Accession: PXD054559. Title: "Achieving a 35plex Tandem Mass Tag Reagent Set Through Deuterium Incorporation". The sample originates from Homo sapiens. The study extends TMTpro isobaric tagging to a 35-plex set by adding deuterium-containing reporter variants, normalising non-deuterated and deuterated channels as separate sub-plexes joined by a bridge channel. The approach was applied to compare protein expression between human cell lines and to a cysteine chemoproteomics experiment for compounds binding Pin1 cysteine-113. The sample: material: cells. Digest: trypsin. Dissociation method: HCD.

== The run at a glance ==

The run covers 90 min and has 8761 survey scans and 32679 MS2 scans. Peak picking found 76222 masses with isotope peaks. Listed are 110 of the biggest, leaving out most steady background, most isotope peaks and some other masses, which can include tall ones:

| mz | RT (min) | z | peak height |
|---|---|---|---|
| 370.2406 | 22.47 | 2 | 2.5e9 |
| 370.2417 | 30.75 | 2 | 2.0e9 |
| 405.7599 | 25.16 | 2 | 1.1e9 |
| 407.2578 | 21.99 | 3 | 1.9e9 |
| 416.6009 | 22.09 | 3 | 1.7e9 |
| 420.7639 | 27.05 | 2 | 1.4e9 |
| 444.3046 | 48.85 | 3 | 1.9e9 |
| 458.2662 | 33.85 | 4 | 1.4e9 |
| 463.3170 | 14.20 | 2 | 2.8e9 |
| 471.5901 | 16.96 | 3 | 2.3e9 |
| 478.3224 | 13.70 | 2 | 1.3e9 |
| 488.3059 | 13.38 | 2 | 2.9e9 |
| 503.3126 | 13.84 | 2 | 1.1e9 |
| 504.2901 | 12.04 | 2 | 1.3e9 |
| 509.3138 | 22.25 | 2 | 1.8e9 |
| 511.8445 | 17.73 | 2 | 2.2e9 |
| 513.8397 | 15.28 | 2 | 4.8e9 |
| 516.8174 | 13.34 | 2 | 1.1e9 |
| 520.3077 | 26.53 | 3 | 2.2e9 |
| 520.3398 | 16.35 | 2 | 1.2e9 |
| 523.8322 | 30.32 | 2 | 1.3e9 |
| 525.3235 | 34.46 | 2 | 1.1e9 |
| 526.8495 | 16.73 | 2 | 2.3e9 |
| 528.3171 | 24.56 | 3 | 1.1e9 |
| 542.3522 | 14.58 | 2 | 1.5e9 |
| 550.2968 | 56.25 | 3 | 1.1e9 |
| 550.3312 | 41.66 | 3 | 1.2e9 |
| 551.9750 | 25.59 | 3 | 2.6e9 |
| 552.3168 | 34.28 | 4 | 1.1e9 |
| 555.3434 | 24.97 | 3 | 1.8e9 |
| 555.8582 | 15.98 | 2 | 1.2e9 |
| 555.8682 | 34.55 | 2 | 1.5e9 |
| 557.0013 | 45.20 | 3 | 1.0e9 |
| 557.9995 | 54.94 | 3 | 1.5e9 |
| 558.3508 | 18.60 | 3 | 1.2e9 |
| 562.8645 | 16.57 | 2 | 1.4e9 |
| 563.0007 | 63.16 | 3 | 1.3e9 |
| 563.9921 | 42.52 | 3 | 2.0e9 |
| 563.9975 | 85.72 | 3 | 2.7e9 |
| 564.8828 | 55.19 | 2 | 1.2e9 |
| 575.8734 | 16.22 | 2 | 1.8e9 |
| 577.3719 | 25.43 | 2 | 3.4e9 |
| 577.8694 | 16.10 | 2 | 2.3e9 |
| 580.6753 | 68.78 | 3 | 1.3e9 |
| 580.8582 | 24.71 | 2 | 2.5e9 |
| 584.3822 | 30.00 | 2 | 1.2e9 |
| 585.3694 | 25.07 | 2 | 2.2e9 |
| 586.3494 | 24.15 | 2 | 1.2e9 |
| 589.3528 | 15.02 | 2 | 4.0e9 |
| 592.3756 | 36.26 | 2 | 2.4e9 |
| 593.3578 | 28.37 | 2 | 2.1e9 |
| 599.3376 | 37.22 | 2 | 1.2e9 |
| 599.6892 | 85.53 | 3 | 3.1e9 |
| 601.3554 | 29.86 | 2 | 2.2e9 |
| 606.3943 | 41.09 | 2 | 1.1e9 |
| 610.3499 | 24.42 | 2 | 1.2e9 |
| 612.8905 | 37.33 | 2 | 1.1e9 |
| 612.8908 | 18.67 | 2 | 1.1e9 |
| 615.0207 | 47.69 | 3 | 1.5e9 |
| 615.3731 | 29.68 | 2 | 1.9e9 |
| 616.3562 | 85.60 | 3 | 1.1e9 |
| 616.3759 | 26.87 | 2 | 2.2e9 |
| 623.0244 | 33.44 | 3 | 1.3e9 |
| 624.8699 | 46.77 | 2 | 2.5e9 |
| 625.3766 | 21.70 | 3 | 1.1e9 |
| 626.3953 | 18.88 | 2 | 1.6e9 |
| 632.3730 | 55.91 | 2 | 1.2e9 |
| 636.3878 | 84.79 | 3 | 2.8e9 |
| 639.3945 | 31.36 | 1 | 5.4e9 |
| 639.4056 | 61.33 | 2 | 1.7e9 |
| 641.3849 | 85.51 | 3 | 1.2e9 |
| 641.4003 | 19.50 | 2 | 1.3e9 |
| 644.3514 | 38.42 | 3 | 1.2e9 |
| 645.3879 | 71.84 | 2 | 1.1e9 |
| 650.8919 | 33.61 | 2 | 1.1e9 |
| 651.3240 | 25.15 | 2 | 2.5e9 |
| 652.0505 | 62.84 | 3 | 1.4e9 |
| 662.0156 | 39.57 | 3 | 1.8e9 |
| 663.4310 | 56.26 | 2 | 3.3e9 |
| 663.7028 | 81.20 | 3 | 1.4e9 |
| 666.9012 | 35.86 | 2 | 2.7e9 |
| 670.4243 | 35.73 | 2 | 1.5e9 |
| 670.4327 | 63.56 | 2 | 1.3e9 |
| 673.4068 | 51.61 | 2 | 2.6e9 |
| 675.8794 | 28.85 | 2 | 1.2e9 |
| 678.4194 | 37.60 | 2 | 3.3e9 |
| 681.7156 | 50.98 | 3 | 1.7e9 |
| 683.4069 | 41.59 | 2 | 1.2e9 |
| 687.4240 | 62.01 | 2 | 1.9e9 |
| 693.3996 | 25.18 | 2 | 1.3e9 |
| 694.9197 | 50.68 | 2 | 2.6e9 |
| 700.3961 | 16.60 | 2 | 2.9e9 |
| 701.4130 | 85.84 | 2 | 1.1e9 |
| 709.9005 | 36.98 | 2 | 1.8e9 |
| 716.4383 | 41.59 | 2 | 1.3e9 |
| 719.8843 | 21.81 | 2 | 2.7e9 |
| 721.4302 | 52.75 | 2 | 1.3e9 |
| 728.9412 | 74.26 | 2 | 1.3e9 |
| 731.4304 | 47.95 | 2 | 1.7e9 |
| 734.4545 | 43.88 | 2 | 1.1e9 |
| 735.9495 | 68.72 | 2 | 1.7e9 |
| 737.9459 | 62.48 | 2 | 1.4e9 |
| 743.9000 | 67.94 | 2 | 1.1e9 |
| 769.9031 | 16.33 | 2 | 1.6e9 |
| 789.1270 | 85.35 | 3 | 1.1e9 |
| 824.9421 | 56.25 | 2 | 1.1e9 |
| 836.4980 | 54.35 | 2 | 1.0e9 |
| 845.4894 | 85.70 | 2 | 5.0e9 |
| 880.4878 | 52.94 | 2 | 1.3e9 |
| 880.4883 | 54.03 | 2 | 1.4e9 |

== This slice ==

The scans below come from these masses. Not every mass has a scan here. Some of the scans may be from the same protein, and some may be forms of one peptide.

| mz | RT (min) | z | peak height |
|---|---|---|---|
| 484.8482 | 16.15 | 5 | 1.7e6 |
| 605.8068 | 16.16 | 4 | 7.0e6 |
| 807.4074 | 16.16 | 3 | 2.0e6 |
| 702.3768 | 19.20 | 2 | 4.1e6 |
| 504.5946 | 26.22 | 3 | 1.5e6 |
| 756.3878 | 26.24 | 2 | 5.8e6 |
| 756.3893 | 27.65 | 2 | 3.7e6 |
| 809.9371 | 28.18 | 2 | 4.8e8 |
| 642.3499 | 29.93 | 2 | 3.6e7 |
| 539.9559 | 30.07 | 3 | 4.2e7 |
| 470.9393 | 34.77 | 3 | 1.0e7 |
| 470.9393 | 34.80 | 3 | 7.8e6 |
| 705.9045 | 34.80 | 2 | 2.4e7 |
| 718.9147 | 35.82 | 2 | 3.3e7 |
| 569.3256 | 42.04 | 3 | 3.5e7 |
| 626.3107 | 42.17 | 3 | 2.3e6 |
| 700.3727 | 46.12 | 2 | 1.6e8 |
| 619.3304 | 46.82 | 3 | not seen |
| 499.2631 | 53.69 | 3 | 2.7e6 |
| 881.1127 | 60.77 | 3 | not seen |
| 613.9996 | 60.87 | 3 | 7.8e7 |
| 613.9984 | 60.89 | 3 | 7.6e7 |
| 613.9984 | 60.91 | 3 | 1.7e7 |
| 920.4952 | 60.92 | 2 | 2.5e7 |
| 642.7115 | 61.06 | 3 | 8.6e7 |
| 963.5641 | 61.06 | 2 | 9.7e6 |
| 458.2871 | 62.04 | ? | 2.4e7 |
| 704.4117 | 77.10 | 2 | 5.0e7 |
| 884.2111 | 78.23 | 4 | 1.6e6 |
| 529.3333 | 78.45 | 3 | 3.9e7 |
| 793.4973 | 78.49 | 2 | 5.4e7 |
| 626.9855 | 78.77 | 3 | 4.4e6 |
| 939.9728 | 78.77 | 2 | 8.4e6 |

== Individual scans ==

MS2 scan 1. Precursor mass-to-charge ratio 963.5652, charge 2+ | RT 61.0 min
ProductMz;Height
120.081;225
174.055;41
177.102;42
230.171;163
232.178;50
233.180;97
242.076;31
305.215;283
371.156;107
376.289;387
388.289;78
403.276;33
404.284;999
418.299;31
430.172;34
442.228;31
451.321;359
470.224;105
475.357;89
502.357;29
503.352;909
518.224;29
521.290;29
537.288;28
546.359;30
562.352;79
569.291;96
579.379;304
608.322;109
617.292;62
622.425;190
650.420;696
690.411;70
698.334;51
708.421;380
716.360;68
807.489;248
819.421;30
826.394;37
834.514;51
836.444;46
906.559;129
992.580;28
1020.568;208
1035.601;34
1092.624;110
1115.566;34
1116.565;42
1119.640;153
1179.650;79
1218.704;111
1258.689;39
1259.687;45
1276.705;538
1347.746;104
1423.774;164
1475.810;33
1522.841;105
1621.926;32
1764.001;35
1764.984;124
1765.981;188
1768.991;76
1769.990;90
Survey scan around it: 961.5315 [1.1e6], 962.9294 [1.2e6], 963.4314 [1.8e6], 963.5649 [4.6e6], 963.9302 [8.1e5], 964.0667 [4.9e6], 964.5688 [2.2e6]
Possible identities:
* [+304.2071]-VVFPSGEVVEQK[+304.2071] | very high
Matched peaks: y(1)+ (451.321), y(2)+ (579.379), y(3)+ (708.421), y(4)+ (807.489), y(5)+ (906.559), y(6)+ (1035.601), y(7)+ (1092.624), y(8)+ (1179.650), y(9)+ (1276.705), y(10)+ (1423.774), y(11)+ (1522.841), b(1)+ (404.284), b(2)+ (503.352), b(3)+ (650.420), b(7)+ (1020.568), b(8)+ (1119.640), b(9)+ (1218.704), b(10)+ (1347.746), b(11)+ (1475.810), y(2)-NH3+ (562.352), y(3)-H2O+ (690.411), y(9)-H2O+ (1258.689), y(9)-NH3+ (1259.687), a(1)+ (376.289), a(2)+ (475.357), a(3)+ (622.425), a(7)+ (992.580), internal PSGE (371.156), internal PSGEV (470.224), internal PSGEVV (569.291), immonium F (120.081), tag ion (305.215)

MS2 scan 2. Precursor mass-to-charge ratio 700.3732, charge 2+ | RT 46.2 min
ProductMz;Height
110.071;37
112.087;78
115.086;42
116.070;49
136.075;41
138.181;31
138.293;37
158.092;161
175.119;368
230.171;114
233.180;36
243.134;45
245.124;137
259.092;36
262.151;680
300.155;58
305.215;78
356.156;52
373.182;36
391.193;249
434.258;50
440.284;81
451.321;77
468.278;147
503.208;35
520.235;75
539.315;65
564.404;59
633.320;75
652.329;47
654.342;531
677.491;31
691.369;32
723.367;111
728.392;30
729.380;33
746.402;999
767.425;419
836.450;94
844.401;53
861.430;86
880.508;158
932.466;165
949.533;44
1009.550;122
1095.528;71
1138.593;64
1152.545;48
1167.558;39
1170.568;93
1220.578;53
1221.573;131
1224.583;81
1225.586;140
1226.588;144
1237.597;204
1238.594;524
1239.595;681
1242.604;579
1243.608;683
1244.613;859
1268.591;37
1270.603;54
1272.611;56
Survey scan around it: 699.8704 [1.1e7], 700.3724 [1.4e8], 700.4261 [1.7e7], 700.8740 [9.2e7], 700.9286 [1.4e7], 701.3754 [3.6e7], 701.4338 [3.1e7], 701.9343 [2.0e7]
Possible identities:
* [+304.2071]-YADLLEESR | very high
Matched peaks: y(1)+ (175.119), y(2)+ (262.151), y(3)+ (391.193), y(4)+ (520.235), y(5)+ (633.320), y(6)+ (746.402), y(7)+ (861.430), y(8)+ (932.466), b(1)+ (468.278), b(2)+ (539.315), b(3)+ (654.342), b(4)+ (767.425), b(5)+ (880.508), b(6)+ (1009.550), b(7)+ (1138.593), y(1)-NH3+ (158.092), y(2)-NH3+ (245.124), y(3)-H2O+ (373.182), y(4)-NH3+ (503.208), y(6)-H2O+ (728.392), y(6)-NH3+ (729.380), y(7)-NH3+ (844.401), a(1)+ (440.284), precursor-H2O++ (691.369), internal LE (243.134), internal EE (259.092), internal ADL (300.155), immonium R-NH3 (112.087), immonium Y (136.075), tag ion (305.215)

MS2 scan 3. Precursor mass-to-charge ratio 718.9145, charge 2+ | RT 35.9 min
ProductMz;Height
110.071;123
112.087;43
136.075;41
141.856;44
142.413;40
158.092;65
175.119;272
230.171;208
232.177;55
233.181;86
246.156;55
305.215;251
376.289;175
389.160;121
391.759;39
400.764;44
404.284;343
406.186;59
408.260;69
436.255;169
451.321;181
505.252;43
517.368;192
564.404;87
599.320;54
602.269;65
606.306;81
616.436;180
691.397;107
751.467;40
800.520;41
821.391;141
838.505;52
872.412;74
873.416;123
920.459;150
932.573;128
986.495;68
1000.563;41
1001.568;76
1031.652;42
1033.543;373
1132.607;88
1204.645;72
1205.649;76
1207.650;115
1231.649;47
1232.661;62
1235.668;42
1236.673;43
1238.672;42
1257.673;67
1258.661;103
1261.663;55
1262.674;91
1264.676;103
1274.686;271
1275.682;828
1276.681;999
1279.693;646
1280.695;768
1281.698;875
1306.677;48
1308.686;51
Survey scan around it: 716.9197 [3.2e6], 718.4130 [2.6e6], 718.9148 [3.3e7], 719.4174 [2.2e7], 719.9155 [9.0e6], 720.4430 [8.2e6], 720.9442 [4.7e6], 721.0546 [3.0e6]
Possible identities:
* [+304.2071]-VLVTTNVC[+57.0215]AR | very high
Matched peaks: y(1)+ (175.119), y(2)+ (246.156), y(3)+ (406.186), y(4)+ (505.252), y(7)+ (821.391), y(8)+ (920.459), y(9)+ (1033.543), b(1)+ (404.284), b(2)+ (517.368), b(3)+ (616.436), b(6)+ (932.573), y(1)-NH3+ (158.092), y(3)-NH3+ (389.160), y(5)-NH3+ (602.269), b(5)-H2O+ (800.520), a(1)+ (376.289), immonium R-NH3 (112.087), tag ion (305.215)

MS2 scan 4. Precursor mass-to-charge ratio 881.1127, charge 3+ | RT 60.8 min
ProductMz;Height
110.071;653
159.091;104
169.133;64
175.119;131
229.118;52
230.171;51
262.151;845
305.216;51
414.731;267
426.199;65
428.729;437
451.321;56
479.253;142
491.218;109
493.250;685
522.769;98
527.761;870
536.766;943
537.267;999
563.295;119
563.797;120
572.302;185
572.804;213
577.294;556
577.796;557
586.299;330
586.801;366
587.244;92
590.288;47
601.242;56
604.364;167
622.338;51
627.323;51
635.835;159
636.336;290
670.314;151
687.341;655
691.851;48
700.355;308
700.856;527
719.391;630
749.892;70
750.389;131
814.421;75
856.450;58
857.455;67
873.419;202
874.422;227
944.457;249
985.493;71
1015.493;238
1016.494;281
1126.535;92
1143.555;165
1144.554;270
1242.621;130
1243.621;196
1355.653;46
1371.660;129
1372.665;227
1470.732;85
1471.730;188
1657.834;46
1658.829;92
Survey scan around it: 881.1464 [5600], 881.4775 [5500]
Possible identities:
* [+304.2071]-GLEDHESVVEVQAAWPVGGDSR | very high
Matched peaks: y(1)+ (175.119), y(2)+ (262.151), y(5)+ (491.218), y(6)+ (590.288), y(7)+ (687.341), y(8)+ (873.419), y(9)+ (944.457), y(10)+ (1015.493), y(11)+ (1143.555), y(12)+ (1242.621), y(13)+ (1371.660), y(14)+ (1470.732), b(3)+ (604.364), b(4)+ (719.391), b(5)+ (856.450), b(5)++ (428.729), b(6)+ (985.493), b(6)++ (493.250), b(7)++ (536.766), b(8)++ (586.299), b(9)++ (635.835), b(10)++ (700.355), b(11)++ (749.892), y(7)-NH3+ (670.314), y(11)-NH3+ (1126.535), b(7)-H2O++ (527.761), b(8)-H2O++ (577.294), internal VE (229.118), internal PVGGD (426.199), immonium H (110.071), immonium W (159.091), tag ion (305.216), b(7)++ isotope (537.267), b(8)-H2O++ isotope (577.796), b(8)++ isotope (586.801), y(10)+ isotope (1016.494), y(12)+ isotope (1243.621)

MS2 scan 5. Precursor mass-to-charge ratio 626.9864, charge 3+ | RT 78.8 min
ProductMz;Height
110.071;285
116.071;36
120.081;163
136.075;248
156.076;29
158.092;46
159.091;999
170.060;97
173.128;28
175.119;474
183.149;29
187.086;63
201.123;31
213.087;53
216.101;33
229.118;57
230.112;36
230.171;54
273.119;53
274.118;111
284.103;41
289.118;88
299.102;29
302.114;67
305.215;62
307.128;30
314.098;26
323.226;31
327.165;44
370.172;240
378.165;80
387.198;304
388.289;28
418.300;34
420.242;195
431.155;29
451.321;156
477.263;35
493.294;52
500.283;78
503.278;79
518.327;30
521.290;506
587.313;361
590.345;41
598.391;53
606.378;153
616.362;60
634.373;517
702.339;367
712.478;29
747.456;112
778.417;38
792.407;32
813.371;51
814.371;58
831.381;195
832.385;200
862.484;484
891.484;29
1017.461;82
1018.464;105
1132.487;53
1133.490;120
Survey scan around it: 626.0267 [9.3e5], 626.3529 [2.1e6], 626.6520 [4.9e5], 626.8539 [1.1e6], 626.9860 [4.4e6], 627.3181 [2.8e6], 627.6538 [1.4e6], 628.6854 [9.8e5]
Possible identities:
* [+304.2071]-DTILDWEDSLPDR | very high
Matched peaks: y(1)+ (175.119), y(3)+ (387.198), y(4)+ (500.283), y(5)+ (587.313), y(6)+ (702.339), y(7)+ (831.381), y(8)+ (1017.461), y(9)+ (1132.487), b(1)+ (420.242), b(2)+ (521.290), b(3)+ (634.373), b(4)+ (747.456), b(5)+ (862.484), y(1)-NH3+ (158.092), y(2)-NH3+ (273.119), y(3)-NH3+ (370.172), y(7)-H2O+ (813.371), b(2)-H2O+ (503.278), b(3)-H2O+ (616.362), a(2)+ (493.294), a(3)+ (606.378), internal SL-CO (173.128), internal SL (201.123), internal PD (213.087), internal LD (229.118), internal DW-CO (274.118), internal DW (302.114), internal DWE (431.155), immonium W (159.091), tag ion (305.215), y(7)+ isotope (832.385), y(8)+ isotope (1018.464)

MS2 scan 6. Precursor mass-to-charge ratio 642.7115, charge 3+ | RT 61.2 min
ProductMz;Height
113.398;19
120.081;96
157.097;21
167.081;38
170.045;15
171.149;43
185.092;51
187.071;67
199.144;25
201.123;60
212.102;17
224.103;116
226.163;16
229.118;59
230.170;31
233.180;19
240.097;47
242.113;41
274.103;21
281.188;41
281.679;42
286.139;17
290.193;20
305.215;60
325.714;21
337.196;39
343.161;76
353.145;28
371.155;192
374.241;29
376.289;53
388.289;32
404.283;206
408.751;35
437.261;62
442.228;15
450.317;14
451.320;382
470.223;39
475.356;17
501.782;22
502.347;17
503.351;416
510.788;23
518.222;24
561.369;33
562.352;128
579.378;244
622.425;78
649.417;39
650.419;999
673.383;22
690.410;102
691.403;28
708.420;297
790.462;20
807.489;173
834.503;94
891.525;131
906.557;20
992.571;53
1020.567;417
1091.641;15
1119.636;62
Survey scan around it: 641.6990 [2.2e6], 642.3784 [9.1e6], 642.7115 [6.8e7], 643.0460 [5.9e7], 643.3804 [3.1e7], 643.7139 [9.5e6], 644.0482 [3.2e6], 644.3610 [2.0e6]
Same neutral mass as scan 1, at another charge and at about the same time. Recurring here: scan 1's b(3)+, b(7)+, b(8)+, y(1)+, y(2)+, y(3)+, y(4)+ and y(5)+.
Possible identities:
* [+304.2071]-VVFPSGEVVEQK[+304.2071] | very high
Matched peaks: y(1)+ (451.320), y(1)++ (226.163), y(2)+ (579.378), y(2)++ (290.193), y(3)+ (708.420), y(4)+ (807.489), y(5)+ (906.557), b(1)+ (404.283), b(2)+ (503.351), b(3)+ (650.419), b(5)+ (834.503), b(6)+ (891.525), b(7)+ (1020.567), b(8)+ (1119.636), y(2)-H2O+ (561.369), y(2)-NH3+ (562.352), y(2)-NH3++ (281.679), y(3)-H2O+ (690.410), y(4)-NH3+ (790.462), a(1)+ (376.289), a(2)+ (475.356), a(3)+ (622.425), a(7)+ (992.571), a(8)+ (1091.641), internal PS-CO (157.097), internal PS-H2O (167.081), internal VV-CO (171.149), internal PS (185.092), internal GE (187.071), internal VV (199.144), internal EV-CO (201.123), internal PSG-H2O (224.103), internal EV (229.118), internal PSG (242.113), internal SGE (274.103), internal GEV (286.139), internal PSGE (371.155), internal PSGEV (470.223), immonium F (120.081), tag ion (305.215)

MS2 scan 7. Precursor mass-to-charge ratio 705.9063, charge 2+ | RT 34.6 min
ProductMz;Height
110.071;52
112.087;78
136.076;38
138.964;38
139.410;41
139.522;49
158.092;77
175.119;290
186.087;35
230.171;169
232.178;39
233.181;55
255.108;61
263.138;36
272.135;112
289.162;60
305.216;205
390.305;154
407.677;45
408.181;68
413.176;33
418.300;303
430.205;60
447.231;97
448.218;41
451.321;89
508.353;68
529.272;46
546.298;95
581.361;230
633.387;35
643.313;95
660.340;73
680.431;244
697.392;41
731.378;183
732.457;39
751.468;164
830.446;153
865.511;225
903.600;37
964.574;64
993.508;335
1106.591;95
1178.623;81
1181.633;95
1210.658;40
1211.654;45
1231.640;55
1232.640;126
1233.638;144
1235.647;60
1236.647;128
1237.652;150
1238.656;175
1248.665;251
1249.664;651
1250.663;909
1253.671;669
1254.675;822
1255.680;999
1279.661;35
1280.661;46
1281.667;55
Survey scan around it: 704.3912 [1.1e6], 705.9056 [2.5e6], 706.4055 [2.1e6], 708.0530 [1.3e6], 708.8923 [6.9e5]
Possible identities:
* [+304.2071]-LYVANVGTNR | very high
Matched peaks: y(1)+ (175.119), y(2)+ (289.162), y(4)+ (447.231), y(5)+ (546.298), y(6)+ (660.340), y(7)+ (731.378), y(8)+ (830.446), y(9)+ (993.508), b(1)+ (418.300), b(2)+ (581.361), b(3)+ (680.431), b(4)+ (751.468), b(5)+ (865.511), b(6)+ (964.574), y(1)-NH3+ (158.092), y(2)-NH3+ (272.135), y(4)-NH3+ (430.205), y(5)-NH3+ (529.272), y(6)-NH3+ (643.313), a(1)+ (390.305), precursor-NH3++ (697.392), internal YVAN (448.218), immonium R-NH3 (112.087), immonium Y (136.076), tag ion (305.216)

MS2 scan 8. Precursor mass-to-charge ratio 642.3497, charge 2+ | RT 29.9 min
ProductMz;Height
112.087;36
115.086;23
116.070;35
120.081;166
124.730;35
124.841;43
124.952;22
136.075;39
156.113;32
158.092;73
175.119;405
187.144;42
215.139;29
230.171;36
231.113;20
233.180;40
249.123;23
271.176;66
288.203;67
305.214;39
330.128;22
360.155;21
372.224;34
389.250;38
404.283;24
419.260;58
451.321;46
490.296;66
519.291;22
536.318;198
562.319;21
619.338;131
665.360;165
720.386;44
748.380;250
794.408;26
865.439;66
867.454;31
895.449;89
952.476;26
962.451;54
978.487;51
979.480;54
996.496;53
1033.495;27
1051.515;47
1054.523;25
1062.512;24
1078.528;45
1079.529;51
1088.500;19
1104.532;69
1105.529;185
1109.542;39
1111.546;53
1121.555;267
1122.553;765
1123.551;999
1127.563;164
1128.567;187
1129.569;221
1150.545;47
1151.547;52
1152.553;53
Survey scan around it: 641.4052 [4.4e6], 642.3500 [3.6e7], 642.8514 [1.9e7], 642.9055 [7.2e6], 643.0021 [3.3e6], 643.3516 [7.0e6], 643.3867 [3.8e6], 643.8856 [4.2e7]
Possible identities:
* [+304.2071]-NAEEFTLR | very high
Matched peaks: y(1)+ (175.119), y(2)+ (288.203), y(3)+ (389.250), y(4)+ (536.318), y(5)+ (665.360), y(6)+ (794.408), y(7)+ (865.439), b(1)+ (419.260), b(2)+ (490.296), b(3)+ (619.338), b(4)+ (748.380), b(5)+ (895.449), b(6)+ (996.496), y(1)-NH3+ (158.092), y(2)-NH3+ (271.176), y(3)-NH3+ (372.224), y(4)-NH3+ (519.291), b(6)-H2O+ (978.487), b(6)-NH3+ (979.480), a(4)+ (720.386), a(5)+ (867.454), internal AEE (330.128), immonium R-NH3 (112.087), immonium F (120.081), tag ion (305.214)

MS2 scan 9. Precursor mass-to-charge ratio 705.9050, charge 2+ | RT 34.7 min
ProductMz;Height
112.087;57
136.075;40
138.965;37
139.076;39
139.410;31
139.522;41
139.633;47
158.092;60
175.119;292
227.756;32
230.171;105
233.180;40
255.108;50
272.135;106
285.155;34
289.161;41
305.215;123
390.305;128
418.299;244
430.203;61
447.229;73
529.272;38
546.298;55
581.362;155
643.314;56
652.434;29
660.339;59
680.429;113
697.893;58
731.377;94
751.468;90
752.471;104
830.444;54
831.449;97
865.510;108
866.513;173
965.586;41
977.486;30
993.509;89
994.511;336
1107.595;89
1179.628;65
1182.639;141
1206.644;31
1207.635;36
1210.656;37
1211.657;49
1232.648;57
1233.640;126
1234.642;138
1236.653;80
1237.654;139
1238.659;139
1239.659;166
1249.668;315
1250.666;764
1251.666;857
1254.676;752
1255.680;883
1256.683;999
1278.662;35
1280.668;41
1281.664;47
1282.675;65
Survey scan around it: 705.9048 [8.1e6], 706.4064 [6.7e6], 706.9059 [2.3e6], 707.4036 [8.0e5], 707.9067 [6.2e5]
The same precursor as scan 7 and at about the same time. The peaks in common include that scan's y(1)+, y(2)+, y(4)+, y(5)+, y(6)+, y(7)+, y(8)+ and y(9)+.
Possible identities:
* [+304.2071]-LYVANVGTNR | very high
Matched peaks: y(1)+ (175.119), y(2)+ (289.161), y(4)+ (447.229), y(5)+ (546.298), y(6)+ (660.339), y(7)+ (731.377), y(8)+ (830.444), y(9)+ (993.509), b(1)+ (418.299), b(2)+ (581.362), b(3)+ (680.429), b(4)+ (751.468), b(5)+ (865.510), y(1)-NH3+ (158.092), y(2)-NH3+ (272.135), y(4)-NH3+ (430.203), y(5)-NH3+ (529.272), y(6)-NH3+ (643.314), a(1)+ (390.305), a(3)+ (652.434), internal VAN (285.155), immonium R-NH3 (112.087), immonium Y (136.075), tag ion (305.215)

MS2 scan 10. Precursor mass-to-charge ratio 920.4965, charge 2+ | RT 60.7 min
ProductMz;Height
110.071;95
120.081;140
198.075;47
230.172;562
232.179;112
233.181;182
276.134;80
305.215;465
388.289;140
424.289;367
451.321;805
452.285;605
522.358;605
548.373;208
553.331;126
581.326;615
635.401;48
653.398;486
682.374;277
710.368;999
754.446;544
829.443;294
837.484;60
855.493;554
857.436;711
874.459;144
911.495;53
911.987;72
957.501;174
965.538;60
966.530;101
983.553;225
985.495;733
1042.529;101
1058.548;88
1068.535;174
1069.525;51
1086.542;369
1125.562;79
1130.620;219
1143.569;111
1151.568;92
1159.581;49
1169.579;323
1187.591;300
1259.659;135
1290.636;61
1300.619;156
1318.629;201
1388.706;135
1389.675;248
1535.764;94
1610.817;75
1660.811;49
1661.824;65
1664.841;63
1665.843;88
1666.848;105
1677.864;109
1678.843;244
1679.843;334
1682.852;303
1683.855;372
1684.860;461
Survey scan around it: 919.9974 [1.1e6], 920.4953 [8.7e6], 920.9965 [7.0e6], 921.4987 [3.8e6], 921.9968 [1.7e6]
Possible identities:
* [+304.2071]-FEEFQTTMAK[+304.2071] | very high
Matched peaks: y(1)+ (451.321), y(2)+ (522.358), y(3)+ (653.398), y(4)+ (754.446), y(5)+ (855.493), y(6)+ (983.553), y(7)+ (1130.620), y(8)+ (1259.659), y(9)+ (1388.706), b(1)+ (452.285), b(2)+ (581.326), b(3)+ (710.368), b(4)+ (857.436), b(5)+ (985.495), b(6)+ (1086.542), b(7)+ (1187.591), b(8)+ (1318.629), b(9)+ (1389.675), y(5)-H2O+ (837.484), y(6)-H2O+ (965.538), y(6)-NH3+ (966.530), b(6)-H2O+ (1068.535), b(6)-NH3+ (1069.525), b(7)-H2O+ (1169.579), b(8)-H2O+ (1300.619), a(1)+ (424.289), a(2)+ (553.331), a(3)+ (682.374), a(4)+ (829.443), a(5)+ (957.501), a(6)+ (1058.548), a(8)+ (1290.636), precursor-H2O++ (911.495), precursor-NH3++ (911.987), internal FQ (276.134), immonium F (120.081), tag ion (305.215)

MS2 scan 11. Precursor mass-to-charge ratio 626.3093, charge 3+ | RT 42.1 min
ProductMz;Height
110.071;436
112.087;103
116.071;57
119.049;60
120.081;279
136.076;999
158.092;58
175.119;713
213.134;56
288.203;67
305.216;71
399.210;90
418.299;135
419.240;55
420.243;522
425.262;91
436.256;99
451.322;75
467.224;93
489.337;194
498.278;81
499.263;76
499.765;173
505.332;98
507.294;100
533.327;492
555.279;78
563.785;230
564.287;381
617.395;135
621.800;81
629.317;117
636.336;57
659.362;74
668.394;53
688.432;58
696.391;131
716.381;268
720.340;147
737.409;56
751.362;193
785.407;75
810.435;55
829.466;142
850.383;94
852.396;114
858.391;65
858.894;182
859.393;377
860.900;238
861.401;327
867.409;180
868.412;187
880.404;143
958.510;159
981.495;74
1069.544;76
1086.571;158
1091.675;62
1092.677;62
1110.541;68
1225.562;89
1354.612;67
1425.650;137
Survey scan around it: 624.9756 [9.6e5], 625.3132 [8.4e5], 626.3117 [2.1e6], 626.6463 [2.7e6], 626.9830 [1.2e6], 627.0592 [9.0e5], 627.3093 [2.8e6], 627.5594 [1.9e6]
Possible identities:
* [+304.2071]-MAEDELFNRYER | very high
Matched peaks: y(1)+ (175.119), y(3)+ (467.224), y(7)++ (499.263), y(8)++ (563.785), b(1)+ (436.256), b(2)+ (507.294), b(3)+ (636.336), b(4)+ (751.362), b(5)+ (880.404), y(1)-NH3+ (158.092), y(5)-NH3+ (720.340), y(6)-NH3+ (867.409), immonium R-NH3 (112.087), immonium F (120.081), immonium Y (136.076), tag ion (305.216), y(6)-NH3+ isotope (868.412)
Probable co-eluting peptide: [+304.2071]-DLYNQDDNHQELGSFHIR, charge 4, m/z 627.06; its peaks: y(2)+ (288.203), y(3)+ (425.262), b(2)+ (533.327), y(5)+ (659.362), b(3)+ (696.391), y(6)+ (716.381), b(4)+ (810.435), y(7)+ (829.466), y(8)+ (958.510), y(9)+ (1086.571)

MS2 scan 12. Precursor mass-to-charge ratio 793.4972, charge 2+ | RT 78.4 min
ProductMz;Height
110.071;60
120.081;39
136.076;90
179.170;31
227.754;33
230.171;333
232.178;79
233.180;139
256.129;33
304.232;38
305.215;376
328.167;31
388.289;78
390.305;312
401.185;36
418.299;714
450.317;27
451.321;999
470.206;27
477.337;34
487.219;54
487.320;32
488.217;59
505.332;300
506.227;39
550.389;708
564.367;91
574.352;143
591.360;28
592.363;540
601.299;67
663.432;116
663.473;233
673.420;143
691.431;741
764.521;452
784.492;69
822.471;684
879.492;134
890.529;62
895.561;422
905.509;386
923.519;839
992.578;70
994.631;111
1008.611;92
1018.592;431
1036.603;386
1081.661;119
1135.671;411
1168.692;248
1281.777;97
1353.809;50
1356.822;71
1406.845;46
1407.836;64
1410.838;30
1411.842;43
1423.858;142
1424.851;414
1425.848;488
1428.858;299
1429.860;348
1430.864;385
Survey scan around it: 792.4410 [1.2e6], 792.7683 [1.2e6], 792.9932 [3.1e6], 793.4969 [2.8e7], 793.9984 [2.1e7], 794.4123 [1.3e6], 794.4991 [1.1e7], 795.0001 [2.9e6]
Possible identities:
* [+304.2071]-LSSVMTIVK[+304.2071] | very high
Matched peaks: y(1)+ (451.321), y(2)+ (550.389), y(3)+ (663.473), y(4)+ (764.521), y(5)+ (895.561), y(6)+ (994.631), y(7)+ (1081.661), y(8)+ (1168.692), b(1)+ (418.299), b(2)+ (505.332), b(3)+ (592.363), b(4)+ (691.431), b(5)+ (822.471), b(6)+ (923.519), b(7)+ (1036.603), b(8)+ (1135.671), b(2)-H2O+ (487.320), b(3)-H2O+ (574.352), b(4)-H2O+ (673.420), b(6)-H2O+ (905.509), b(7)-H2O+ (1018.592), a(1)+ (390.305), a(2)+ (477.337), a(3)+ (564.367), a(4)+ (663.432), a(7)+ (1008.611), precursor-H2O++ (784.492), tag ion (305.215)

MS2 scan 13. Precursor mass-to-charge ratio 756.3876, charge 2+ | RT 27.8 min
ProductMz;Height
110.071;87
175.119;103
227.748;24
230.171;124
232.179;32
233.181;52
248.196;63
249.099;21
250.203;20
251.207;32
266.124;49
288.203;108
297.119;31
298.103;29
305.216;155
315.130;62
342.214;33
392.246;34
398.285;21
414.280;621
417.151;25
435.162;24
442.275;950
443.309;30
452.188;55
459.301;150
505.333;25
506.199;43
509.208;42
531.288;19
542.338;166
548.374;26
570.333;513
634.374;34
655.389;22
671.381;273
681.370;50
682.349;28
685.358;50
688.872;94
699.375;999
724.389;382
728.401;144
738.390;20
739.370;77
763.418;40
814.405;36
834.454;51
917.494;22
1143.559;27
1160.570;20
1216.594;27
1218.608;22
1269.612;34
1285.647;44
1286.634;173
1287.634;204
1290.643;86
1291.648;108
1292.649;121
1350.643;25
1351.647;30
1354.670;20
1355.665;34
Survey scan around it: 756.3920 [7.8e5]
Possible identities:
* [+304.2071]-SIEEAM[+15.9949]NEIR | high
Matched peaks: y(1)+ (175.119), y(2)+ (288.203), y(4)+ (531.288), b(1)+ (392.246), b(2)+ (505.333), b(3)+ (634.374), b(4)+ (763.418), b(5)+ (834.454), y(6)-CH4SO+ (685.358), y(7)-CH4SO+ (814.405), b(6)-CH4SO+ (917.494), b(8)-CH4SO+ (1160.570), precursor-CH4SO++ (724.389), tag ion (305.216)

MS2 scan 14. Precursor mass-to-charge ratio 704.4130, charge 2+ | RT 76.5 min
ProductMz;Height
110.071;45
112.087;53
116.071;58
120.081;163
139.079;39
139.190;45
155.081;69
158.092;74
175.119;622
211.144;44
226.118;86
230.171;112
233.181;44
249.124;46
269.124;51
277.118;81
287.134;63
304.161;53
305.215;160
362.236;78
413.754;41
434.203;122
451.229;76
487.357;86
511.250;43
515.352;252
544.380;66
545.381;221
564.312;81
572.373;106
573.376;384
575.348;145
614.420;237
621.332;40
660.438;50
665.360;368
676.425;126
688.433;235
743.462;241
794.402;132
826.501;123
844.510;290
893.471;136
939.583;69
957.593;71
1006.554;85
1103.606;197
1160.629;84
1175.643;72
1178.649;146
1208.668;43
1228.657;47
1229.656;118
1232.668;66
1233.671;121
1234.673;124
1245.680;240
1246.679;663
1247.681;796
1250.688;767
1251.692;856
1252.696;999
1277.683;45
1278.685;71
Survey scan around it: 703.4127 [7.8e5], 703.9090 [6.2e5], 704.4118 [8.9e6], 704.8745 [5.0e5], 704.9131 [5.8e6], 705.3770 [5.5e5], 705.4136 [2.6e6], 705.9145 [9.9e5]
Possible identities:
* [+304.2071]-PLVETIFER | very high
Matched peaks: y(1)+ (175.119), y(2)+ (304.161), y(3)+ (451.229), y(4)+ (564.312), y(5)+ (665.360), y(6)+ (794.402), y(7)+ (893.471), y(8)+ (1006.554), b(2)+ (515.352), b(3)+ (614.420), b(4)+ (743.462), b(5)+ (844.510), b(6)+ (957.593), y(1)-NH3+ (158.092), y(2)-NH3+ (287.134), y(3)-NH3+ (434.203), b(5)-H2O+ (826.501), b(6)-H2O+ (939.583), a(2)+ (487.357), immonium R-NH3 (112.087), immonium F (120.081), tag ion (305.215)

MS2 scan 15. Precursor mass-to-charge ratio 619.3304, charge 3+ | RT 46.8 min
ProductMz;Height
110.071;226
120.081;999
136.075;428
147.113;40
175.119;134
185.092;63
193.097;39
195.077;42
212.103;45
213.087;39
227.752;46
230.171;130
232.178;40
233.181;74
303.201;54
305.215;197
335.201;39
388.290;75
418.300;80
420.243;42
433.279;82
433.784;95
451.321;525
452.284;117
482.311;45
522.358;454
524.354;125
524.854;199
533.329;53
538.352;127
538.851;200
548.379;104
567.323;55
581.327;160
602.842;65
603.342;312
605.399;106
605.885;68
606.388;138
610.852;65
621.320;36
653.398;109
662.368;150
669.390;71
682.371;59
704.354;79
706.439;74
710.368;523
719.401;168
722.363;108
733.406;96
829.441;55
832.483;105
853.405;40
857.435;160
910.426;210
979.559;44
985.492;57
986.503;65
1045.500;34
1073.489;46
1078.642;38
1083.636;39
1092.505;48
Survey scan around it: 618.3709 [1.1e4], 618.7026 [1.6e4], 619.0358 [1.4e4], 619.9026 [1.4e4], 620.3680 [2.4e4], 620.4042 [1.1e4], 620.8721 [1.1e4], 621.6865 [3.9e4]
Compared with scan 10, this peptide measures about 15.99 Da heavier. The peaks in common include that scan's b(1)+, b(2)+, b(3)+, b(4)+, b(5)+, y(1)+ and y(2)+. Moved by the same mass: that scan's y(3)+ to 669.390.
Possible identities:
* [+304.2071]-FEEFQTTM[+15.9949]AK[+304.2071] | very high
Matched peaks: y(1)+ (451.321), y(2)+ (522.358), y(3)+ (669.390), y(3)++ (335.201), b(1)+ (452.284), b(2)+ (581.327), b(3)+ (710.368), b(4)+ (857.435), b(5)+ (985.492), y(3)-CH4SO+ (605.399), y(3)-CH4SO++ (303.201), y(4)-CH4SO+ (706.439), a(3)+ (682.371), a(4)+ (829.441), immonium F (120.081), tag ion (305.215), b(5)+ isotope (986.503)
Probable co-eluting peptide: [+304.2071]-DNSTMGYMMAK[+304.2071], charge 3, m/z 619.64; its peaks: b(3)+ (621.320), y(3)+ (653.398), b(4)+ (722.363), b(5)+ (853.405), b(6)+ (910.426), b(7)+ (1073.489)

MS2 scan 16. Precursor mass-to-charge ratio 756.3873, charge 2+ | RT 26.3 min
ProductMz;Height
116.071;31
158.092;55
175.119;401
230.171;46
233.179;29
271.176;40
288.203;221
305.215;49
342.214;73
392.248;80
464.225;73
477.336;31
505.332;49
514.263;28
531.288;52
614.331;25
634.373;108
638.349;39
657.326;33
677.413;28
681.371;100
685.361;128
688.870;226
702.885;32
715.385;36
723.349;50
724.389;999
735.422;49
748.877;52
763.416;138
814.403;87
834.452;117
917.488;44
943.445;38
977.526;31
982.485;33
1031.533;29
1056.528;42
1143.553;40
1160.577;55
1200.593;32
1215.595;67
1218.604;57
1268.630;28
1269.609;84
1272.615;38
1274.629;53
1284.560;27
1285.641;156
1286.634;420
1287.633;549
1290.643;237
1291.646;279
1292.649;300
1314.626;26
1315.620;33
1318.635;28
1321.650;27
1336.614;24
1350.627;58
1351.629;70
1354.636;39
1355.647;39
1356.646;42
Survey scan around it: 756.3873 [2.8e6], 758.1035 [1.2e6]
The same precursor as scan 13, but 2 min earlier. Shared peaks include scan 13's b(1)+, b(2)+, b(3)+, b(4)+, b(5)+, y(1)+, y(2)+ and y(4)+.
Possible identities:
* [+304.2071]-SIEEAM[+15.9949]NEIR | very high
Matched peaks: y(1)+ (175.119), y(2)+ (288.203), y(4)+ (531.288), b(1)+ (392.248), b(2)+ (505.332), b(3)+ (634.373), b(4)+ (763.416), b(5)+ (834.452), y(1)-NH3+ (158.092), y(2)-NH3+ (271.176), y(4)-NH3+ (514.263), y(6)-CH4SO+ (685.361), y(7)-CH4SO+ (814.403), y(8)-CH4SO+ (943.445), y(9)-CH4SO+ (1056.528), b(6)-CH4SO+ (917.488), b(7)-CH4SO+ (1031.533), b(8)-CH4SO+ (1160.577), a(2)+ (477.336), a(4)+ (735.422), precursor-CH4SO++ (724.389), tag ion (305.215)

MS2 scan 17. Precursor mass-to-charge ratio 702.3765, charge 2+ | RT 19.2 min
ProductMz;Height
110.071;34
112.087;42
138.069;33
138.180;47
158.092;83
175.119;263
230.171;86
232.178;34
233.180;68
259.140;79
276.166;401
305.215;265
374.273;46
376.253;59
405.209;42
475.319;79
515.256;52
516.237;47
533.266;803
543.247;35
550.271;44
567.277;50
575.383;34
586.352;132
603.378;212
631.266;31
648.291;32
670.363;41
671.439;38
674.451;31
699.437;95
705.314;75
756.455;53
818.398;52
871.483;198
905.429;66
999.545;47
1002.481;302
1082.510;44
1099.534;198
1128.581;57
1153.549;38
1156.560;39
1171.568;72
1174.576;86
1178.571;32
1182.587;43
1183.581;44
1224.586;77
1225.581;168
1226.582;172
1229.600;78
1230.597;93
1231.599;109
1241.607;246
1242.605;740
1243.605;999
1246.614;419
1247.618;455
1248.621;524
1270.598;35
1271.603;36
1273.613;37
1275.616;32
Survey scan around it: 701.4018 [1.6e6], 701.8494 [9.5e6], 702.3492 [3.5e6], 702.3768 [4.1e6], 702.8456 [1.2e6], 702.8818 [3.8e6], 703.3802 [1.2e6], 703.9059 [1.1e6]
Possible identities:
* [+304.2071]-PPSLGDQETR | very high
Matched peaks: y(1)+ (175.119), y(2)+ (276.166), y(3)+ (405.209), y(4)+ (533.266), y(5)+ (648.291), y(6)+ (705.314), y(7)+ (818.398), y(8)+ (905.429), y(9)+ (1002.481), b(3)+ (586.352), b(4)+ (699.437), b(5)+ (756.455), b(6)+ (871.483), b(7)+ (999.545), b(8)+ (1128.581), y(1)-NH3+ (158.092), y(2)-NH3+ (259.140), y(4)-H2O+ (515.256), y(4)-NH3+ (516.237), y(5)-NH3+ (631.266), a(1)+ (374.273), a(4)+ (671.439), immonium R-NH3 (112.087), tag ion (305.215)

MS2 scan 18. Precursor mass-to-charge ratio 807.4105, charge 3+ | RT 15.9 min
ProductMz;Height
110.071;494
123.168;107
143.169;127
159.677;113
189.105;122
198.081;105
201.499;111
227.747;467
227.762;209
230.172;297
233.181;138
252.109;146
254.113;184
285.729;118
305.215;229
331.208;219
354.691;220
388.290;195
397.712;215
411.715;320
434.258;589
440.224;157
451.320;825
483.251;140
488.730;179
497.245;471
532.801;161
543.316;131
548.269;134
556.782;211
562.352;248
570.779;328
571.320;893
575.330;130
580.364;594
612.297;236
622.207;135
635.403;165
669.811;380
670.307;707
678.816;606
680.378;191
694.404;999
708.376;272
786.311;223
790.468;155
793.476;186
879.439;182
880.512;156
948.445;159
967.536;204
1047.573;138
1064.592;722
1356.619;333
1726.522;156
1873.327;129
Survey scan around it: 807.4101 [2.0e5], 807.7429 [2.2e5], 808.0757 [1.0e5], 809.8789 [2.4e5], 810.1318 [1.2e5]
Possible identities:
* [+304.2071]-EHHNGNFTDPSSVNEK[+304.2071] | very high
Matched peaks: y(1)+ (451.320), y(2)+ (580.364), y(3)+ (694.404), y(4)+ (793.476), y(5)+ (880.512), y(6)+ (967.536), y(7)+ (1064.592), y(7)++ (532.801), b(1)+ (434.258), b(2)+ (571.320), b(3)+ (708.376), b(3)++ (354.691), b(4)++ (411.715), b(5)+ (879.439), b(5)++ (440.224), b(6)++ (497.245), b(7)++ (570.779), b(9)+ (1356.619), b(9)++ (678.816), y(2)-H2O+ (562.352), y(7)-NH3+ (1047.573), b(6)-NH3++ (488.730), b(8)-H2O++ (612.297), b(9)-H2O++ (669.811), b(9)-NH3++ (670.307), a(2)+ (543.316), a(3)+ (680.378), internal HN (252.109), immonium H (110.071), tag ion (305.215)

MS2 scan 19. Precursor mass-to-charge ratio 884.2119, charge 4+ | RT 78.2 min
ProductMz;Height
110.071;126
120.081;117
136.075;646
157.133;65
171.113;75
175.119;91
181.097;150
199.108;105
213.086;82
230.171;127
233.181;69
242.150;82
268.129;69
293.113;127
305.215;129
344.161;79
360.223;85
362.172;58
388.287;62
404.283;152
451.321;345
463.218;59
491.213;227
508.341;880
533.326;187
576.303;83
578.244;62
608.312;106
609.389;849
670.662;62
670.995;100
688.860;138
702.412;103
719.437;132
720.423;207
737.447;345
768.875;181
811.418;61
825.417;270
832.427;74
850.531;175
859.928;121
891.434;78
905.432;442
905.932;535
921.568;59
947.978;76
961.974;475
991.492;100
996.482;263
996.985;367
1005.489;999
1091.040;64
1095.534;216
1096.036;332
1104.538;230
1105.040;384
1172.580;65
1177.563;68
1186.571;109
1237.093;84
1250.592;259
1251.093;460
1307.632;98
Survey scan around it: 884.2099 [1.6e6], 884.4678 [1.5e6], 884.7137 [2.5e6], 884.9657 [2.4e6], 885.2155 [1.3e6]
Possible identities:
* [+304.2071]-VEPSDRYPQC[+57.0215]LC[+57.0215]LSPTYELALQTGK[+304.2071] | very high
Matched peaks: y(1)+ (451.321), y(2)+ (508.341), y(3)+ (609.389), y(4)+ (737.447), y(5)+ (850.531), y(6)+ (921.568), b(1)+ (404.283), b(2)+ (533.326), b(7)++ (576.303), b(9)++ (688.860), b(10)++ (768.875), b(11)++ (825.417), b(12)++ (905.432), b(13)++ (961.974), b(14)++ (1005.489), b(16)++ (1104.538), b(18)++ (1250.592), y(4)-H2O+ (719.437), y(4)-NH3+ (720.423), y(4)-H2O++ (360.223), b(14)-H2O++ (996.482), b(14)-NH3++ (996.985), b(16)-H2O++ (1095.534), b(16)-NH3++ (1096.036), b(17)-NH3++ (1177.563), internal PT-CO (171.113), internal PT-H2O (181.097), internal PT (199.108), internal LQ (242.150), internal YE (293.113), internal PTY-H2O (344.161), internal PTY (362.172), internal PTYE (491.213), immonium Y (136.075), tag ion (305.215), b(12)++ isotope (905.932), b(16)++ isotope (1105.040), b(18)++ isotope (1251.093)

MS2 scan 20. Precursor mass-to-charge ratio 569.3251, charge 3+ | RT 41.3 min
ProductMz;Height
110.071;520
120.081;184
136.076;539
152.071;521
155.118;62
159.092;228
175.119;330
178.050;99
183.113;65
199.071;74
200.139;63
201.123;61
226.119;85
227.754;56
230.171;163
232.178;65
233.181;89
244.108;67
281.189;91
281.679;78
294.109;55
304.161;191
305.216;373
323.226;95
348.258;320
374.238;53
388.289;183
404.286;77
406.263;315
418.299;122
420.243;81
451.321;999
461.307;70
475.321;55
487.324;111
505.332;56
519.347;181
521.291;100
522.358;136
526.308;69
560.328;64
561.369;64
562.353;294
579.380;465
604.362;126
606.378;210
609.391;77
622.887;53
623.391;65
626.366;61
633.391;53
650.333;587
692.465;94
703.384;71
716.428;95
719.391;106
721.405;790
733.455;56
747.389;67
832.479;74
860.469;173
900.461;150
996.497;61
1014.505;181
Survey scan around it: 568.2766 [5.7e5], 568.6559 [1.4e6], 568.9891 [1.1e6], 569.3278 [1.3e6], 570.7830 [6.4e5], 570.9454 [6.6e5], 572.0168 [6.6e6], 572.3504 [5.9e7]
Possible identities: no reliable match

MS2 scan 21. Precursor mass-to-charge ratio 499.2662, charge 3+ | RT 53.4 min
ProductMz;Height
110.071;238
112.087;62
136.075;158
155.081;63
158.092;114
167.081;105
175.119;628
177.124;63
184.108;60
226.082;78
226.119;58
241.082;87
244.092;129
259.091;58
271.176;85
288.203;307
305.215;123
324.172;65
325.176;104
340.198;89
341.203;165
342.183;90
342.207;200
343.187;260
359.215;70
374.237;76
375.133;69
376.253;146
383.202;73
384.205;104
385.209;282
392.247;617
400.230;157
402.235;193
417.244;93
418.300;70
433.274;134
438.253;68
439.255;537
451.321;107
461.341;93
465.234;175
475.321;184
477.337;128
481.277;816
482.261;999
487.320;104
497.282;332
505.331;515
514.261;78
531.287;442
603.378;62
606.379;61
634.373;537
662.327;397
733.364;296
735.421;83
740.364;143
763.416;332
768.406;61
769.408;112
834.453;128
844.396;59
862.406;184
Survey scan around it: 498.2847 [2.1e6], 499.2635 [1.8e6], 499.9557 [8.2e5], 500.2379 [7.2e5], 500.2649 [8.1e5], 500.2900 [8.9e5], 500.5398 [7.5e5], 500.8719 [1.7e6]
Compared with scan 16, this peptide measures about 15.98 Da lighter. The peaks in common include scan 16's b(1)+, b(2)+, b(3)+, b(4)+, b(5)+, y(1)+, y(2)+ and y(4)+.
Possible identities:
* [+304.2071]-SIEEAMNEIR | high
Matched peaks: y(1)+ (175.119), y(2)+ (288.203), y(3)+ (417.244), y(4)+ (531.287), y(5)+ (662.327), y(6)+ (733.364), y(7)+ (862.406), b(1)+ (392.247), b(2)+ (505.331), b(3)+ (634.373), b(4)+ (763.416), b(5)+ (834.453), y(1)-NH3+ (158.092), y(2)-NH3+ (271.176), y(4)-NH3+ (514.261), y(7)-H2O+ (844.396), b(2)-H2O+ (487.320), a(2)+ (477.337), a(3)+ (606.379), a(4)+ (735.421), internal NE-H2O (226.082), internal EE-H2O (241.082), internal NE (244.092), internal EE (259.091), internal MNE (375.133), immonium R-NH3 (112.087), tag ion (305.215)

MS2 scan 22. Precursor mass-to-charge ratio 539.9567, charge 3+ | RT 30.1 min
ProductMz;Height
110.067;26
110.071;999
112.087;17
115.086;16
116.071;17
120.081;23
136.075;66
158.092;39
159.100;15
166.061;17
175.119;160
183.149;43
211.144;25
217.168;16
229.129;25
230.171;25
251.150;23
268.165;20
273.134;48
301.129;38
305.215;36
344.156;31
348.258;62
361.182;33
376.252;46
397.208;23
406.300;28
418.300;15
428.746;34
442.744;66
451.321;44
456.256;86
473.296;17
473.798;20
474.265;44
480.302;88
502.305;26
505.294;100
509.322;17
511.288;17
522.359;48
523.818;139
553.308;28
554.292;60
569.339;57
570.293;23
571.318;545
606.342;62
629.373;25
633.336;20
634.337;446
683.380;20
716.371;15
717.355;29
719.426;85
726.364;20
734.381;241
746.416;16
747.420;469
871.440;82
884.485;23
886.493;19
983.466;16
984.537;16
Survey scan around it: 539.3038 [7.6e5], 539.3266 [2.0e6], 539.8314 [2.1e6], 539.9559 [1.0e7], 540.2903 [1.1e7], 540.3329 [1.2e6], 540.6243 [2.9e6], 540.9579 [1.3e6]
Possible identities:
* [+304.2071]-AEELHYPLGER | very high
Matched peaks: y(1)+ (175.119), y(3)+ (361.182), y(4)+ (474.265), y(5)+ (571.318), y(6)+ (734.381), y(7)+ (871.440), b(1)+ (376.252), b(2)+ (505.294), b(3)+ (634.337), b(4)+ (747.420), b(5)+ (884.485), b(5)++ (442.744), y(1)-NH3+ (158.092), y(3)-NH3+ (344.156), y(4)-H2O+ (456.256), y(5)-H2O+ (553.308), y(5)-NH3+ (554.292), y(6)-H2O+ (716.371), y(6)-NH3+ (717.355), a(1)+ (348.258), a(3)+ (606.342), a(4)+ (719.426), internal PL-CO (183.149), internal PL (211.144), internal LH (251.150), internal PLG (268.165), internal HY-CO (273.134), internal HY (301.129), internal PLGE (397.208), immonium H (110.071), immonium R-NH3 (112.087), immonium Y (136.075), tag ion (305.215)

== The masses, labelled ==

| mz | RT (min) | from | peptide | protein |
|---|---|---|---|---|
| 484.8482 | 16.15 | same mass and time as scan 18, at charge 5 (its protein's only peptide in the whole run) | [+304.2071]-EHHNGNFTDPSSVNEK[+304.2071] | VMP1 (rests on one peptide) |
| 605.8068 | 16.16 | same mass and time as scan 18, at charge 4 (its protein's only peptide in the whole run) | [+304.2071]-EHHNGNFTDPSSVNEK[+304.2071] | VMP1 (rests on one peptide) |
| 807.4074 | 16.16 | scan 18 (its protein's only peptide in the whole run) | [+304.2071]-EHHNGNFTDPSSVNEK[+304.2071] | VMP1 (rests on one peptide) |
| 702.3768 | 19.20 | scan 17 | [+304.2071]-PPSLGDQETR | SPAG7 |
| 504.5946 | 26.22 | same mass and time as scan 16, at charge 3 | [+304.2071]-SIEEAM[+15.9949]NEIR | SPAG7 |
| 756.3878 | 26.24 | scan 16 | [+304.2071]-SIEEAM[+15.9949]NEIR | SPAG7 |
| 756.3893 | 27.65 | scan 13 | [+304.2071]-SIEEAM[+15.9949]NEIR | SPAG7 |
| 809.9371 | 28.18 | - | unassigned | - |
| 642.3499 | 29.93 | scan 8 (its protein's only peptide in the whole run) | [+304.2071]-NAEEFTLR | UBE2L6 (rests on one peptide) |
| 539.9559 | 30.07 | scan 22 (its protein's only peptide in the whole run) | [+304.2071]-AEELHYPLGER | RCN2 (rests on one peptide) |
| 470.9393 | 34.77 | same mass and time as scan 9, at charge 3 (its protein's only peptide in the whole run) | [+304.2071]-LYVANVGTNR | TAB1 (rests on one peptide) |
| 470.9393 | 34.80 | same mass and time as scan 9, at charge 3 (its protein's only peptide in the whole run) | [+304.2071]-LYVANVGTNR | TAB1 (rests on one peptide) |
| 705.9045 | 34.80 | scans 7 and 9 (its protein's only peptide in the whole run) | [+304.2071]-LYVANVGTNR | TAB1 (rests on one peptide) |
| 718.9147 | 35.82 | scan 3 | [+304.2071]-VLVTTNVC[+57.0215]AR | DDX19A (or a close relative) |
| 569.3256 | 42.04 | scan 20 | unassigned | - |
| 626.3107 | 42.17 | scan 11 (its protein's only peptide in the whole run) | [+304.2071]-MAEDELFNRYER | NUP107 (rests on one peptide) |
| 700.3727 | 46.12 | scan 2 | [+304.2071]-YADLLEESR | TXLNG |
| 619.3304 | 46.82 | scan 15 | [+304.2071]-FEEFQTTM[+15.9949]AK[+304.2071] | TXLNG |
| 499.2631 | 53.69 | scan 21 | [+304.2071]-SIEEAMNEIR | SPAG7 |
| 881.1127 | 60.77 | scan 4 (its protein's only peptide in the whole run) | [+304.2071]-GLEDHESVVEVQAAWPVGGDSR | GRB7 (rests on one peptide) |
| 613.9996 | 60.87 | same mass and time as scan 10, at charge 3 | [+304.2071]-FEEFQTTMAK[+304.2071] | TXLNG |
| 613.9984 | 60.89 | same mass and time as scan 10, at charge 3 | [+304.2071]-FEEFQTTMAK[+304.2071] | TXLNG |
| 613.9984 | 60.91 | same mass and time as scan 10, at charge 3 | [+304.2071]-FEEFQTTMAK[+304.2071] | TXLNG |
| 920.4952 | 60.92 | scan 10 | [+304.2071]-FEEFQTTMAK[+304.2071] | TXLNG |
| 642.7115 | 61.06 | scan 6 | [+304.2071]-VVFPSGEVVEQK[+304.2071] | MRM3 |
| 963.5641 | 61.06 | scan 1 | [+304.2071]-VVFPSGEVVEQK[+304.2071] | MRM3 |
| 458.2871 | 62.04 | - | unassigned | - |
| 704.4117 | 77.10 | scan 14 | [+304.2071]-PLVETIFER | KIF2A |
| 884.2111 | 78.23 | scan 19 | [+304.2071]-VEPSDRYPQC[+57.0215]LC[+57.0215]LSPTYELALQTGK[+304.2071] | DDX19A |
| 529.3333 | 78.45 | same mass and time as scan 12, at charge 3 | [+304.2071]-LSSVMTIVK[+304.2071] | MRM3 |
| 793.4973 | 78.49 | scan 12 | [+304.2071]-LSSVMTIVK[+304.2071] | MRM3 |
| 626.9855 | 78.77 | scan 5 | [+304.2071]-DTILDWEDSLPDR | SIRT6 |
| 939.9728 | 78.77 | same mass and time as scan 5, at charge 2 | [+304.2071]-DTILDWEDSLPDR | SIRT6 |

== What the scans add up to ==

- Scans 1, 6 and 12: 2 peptides of rRNA methyltransferase 3, mitochondrial (MRM3, Q9HC36). These scans cover residues 40-51 and 104-112 of its 420 residues.
- Scans 2, 10 and 15: 2 peptides of Gamma-taxilin (TXLNG, Q9NUQ3). These scans cover residues 163-171 and 361-370 of its 528 residues.
- Scans 3 and 19: 2 peptides of ATP-dependent RNA helicase DDX19A (DDX19A, Q9NUU7). These scans cover residues 155-179 and 385-394 of its 478 residues. 1 of the peptides could also come from a close relative.
- Scans 13, 16, 17 and 21: 2 peptides of Sperm-associated antigen 7 (SPAG7, O75391). These scans cover residues 15-24 and 202-211 of its 227 residues.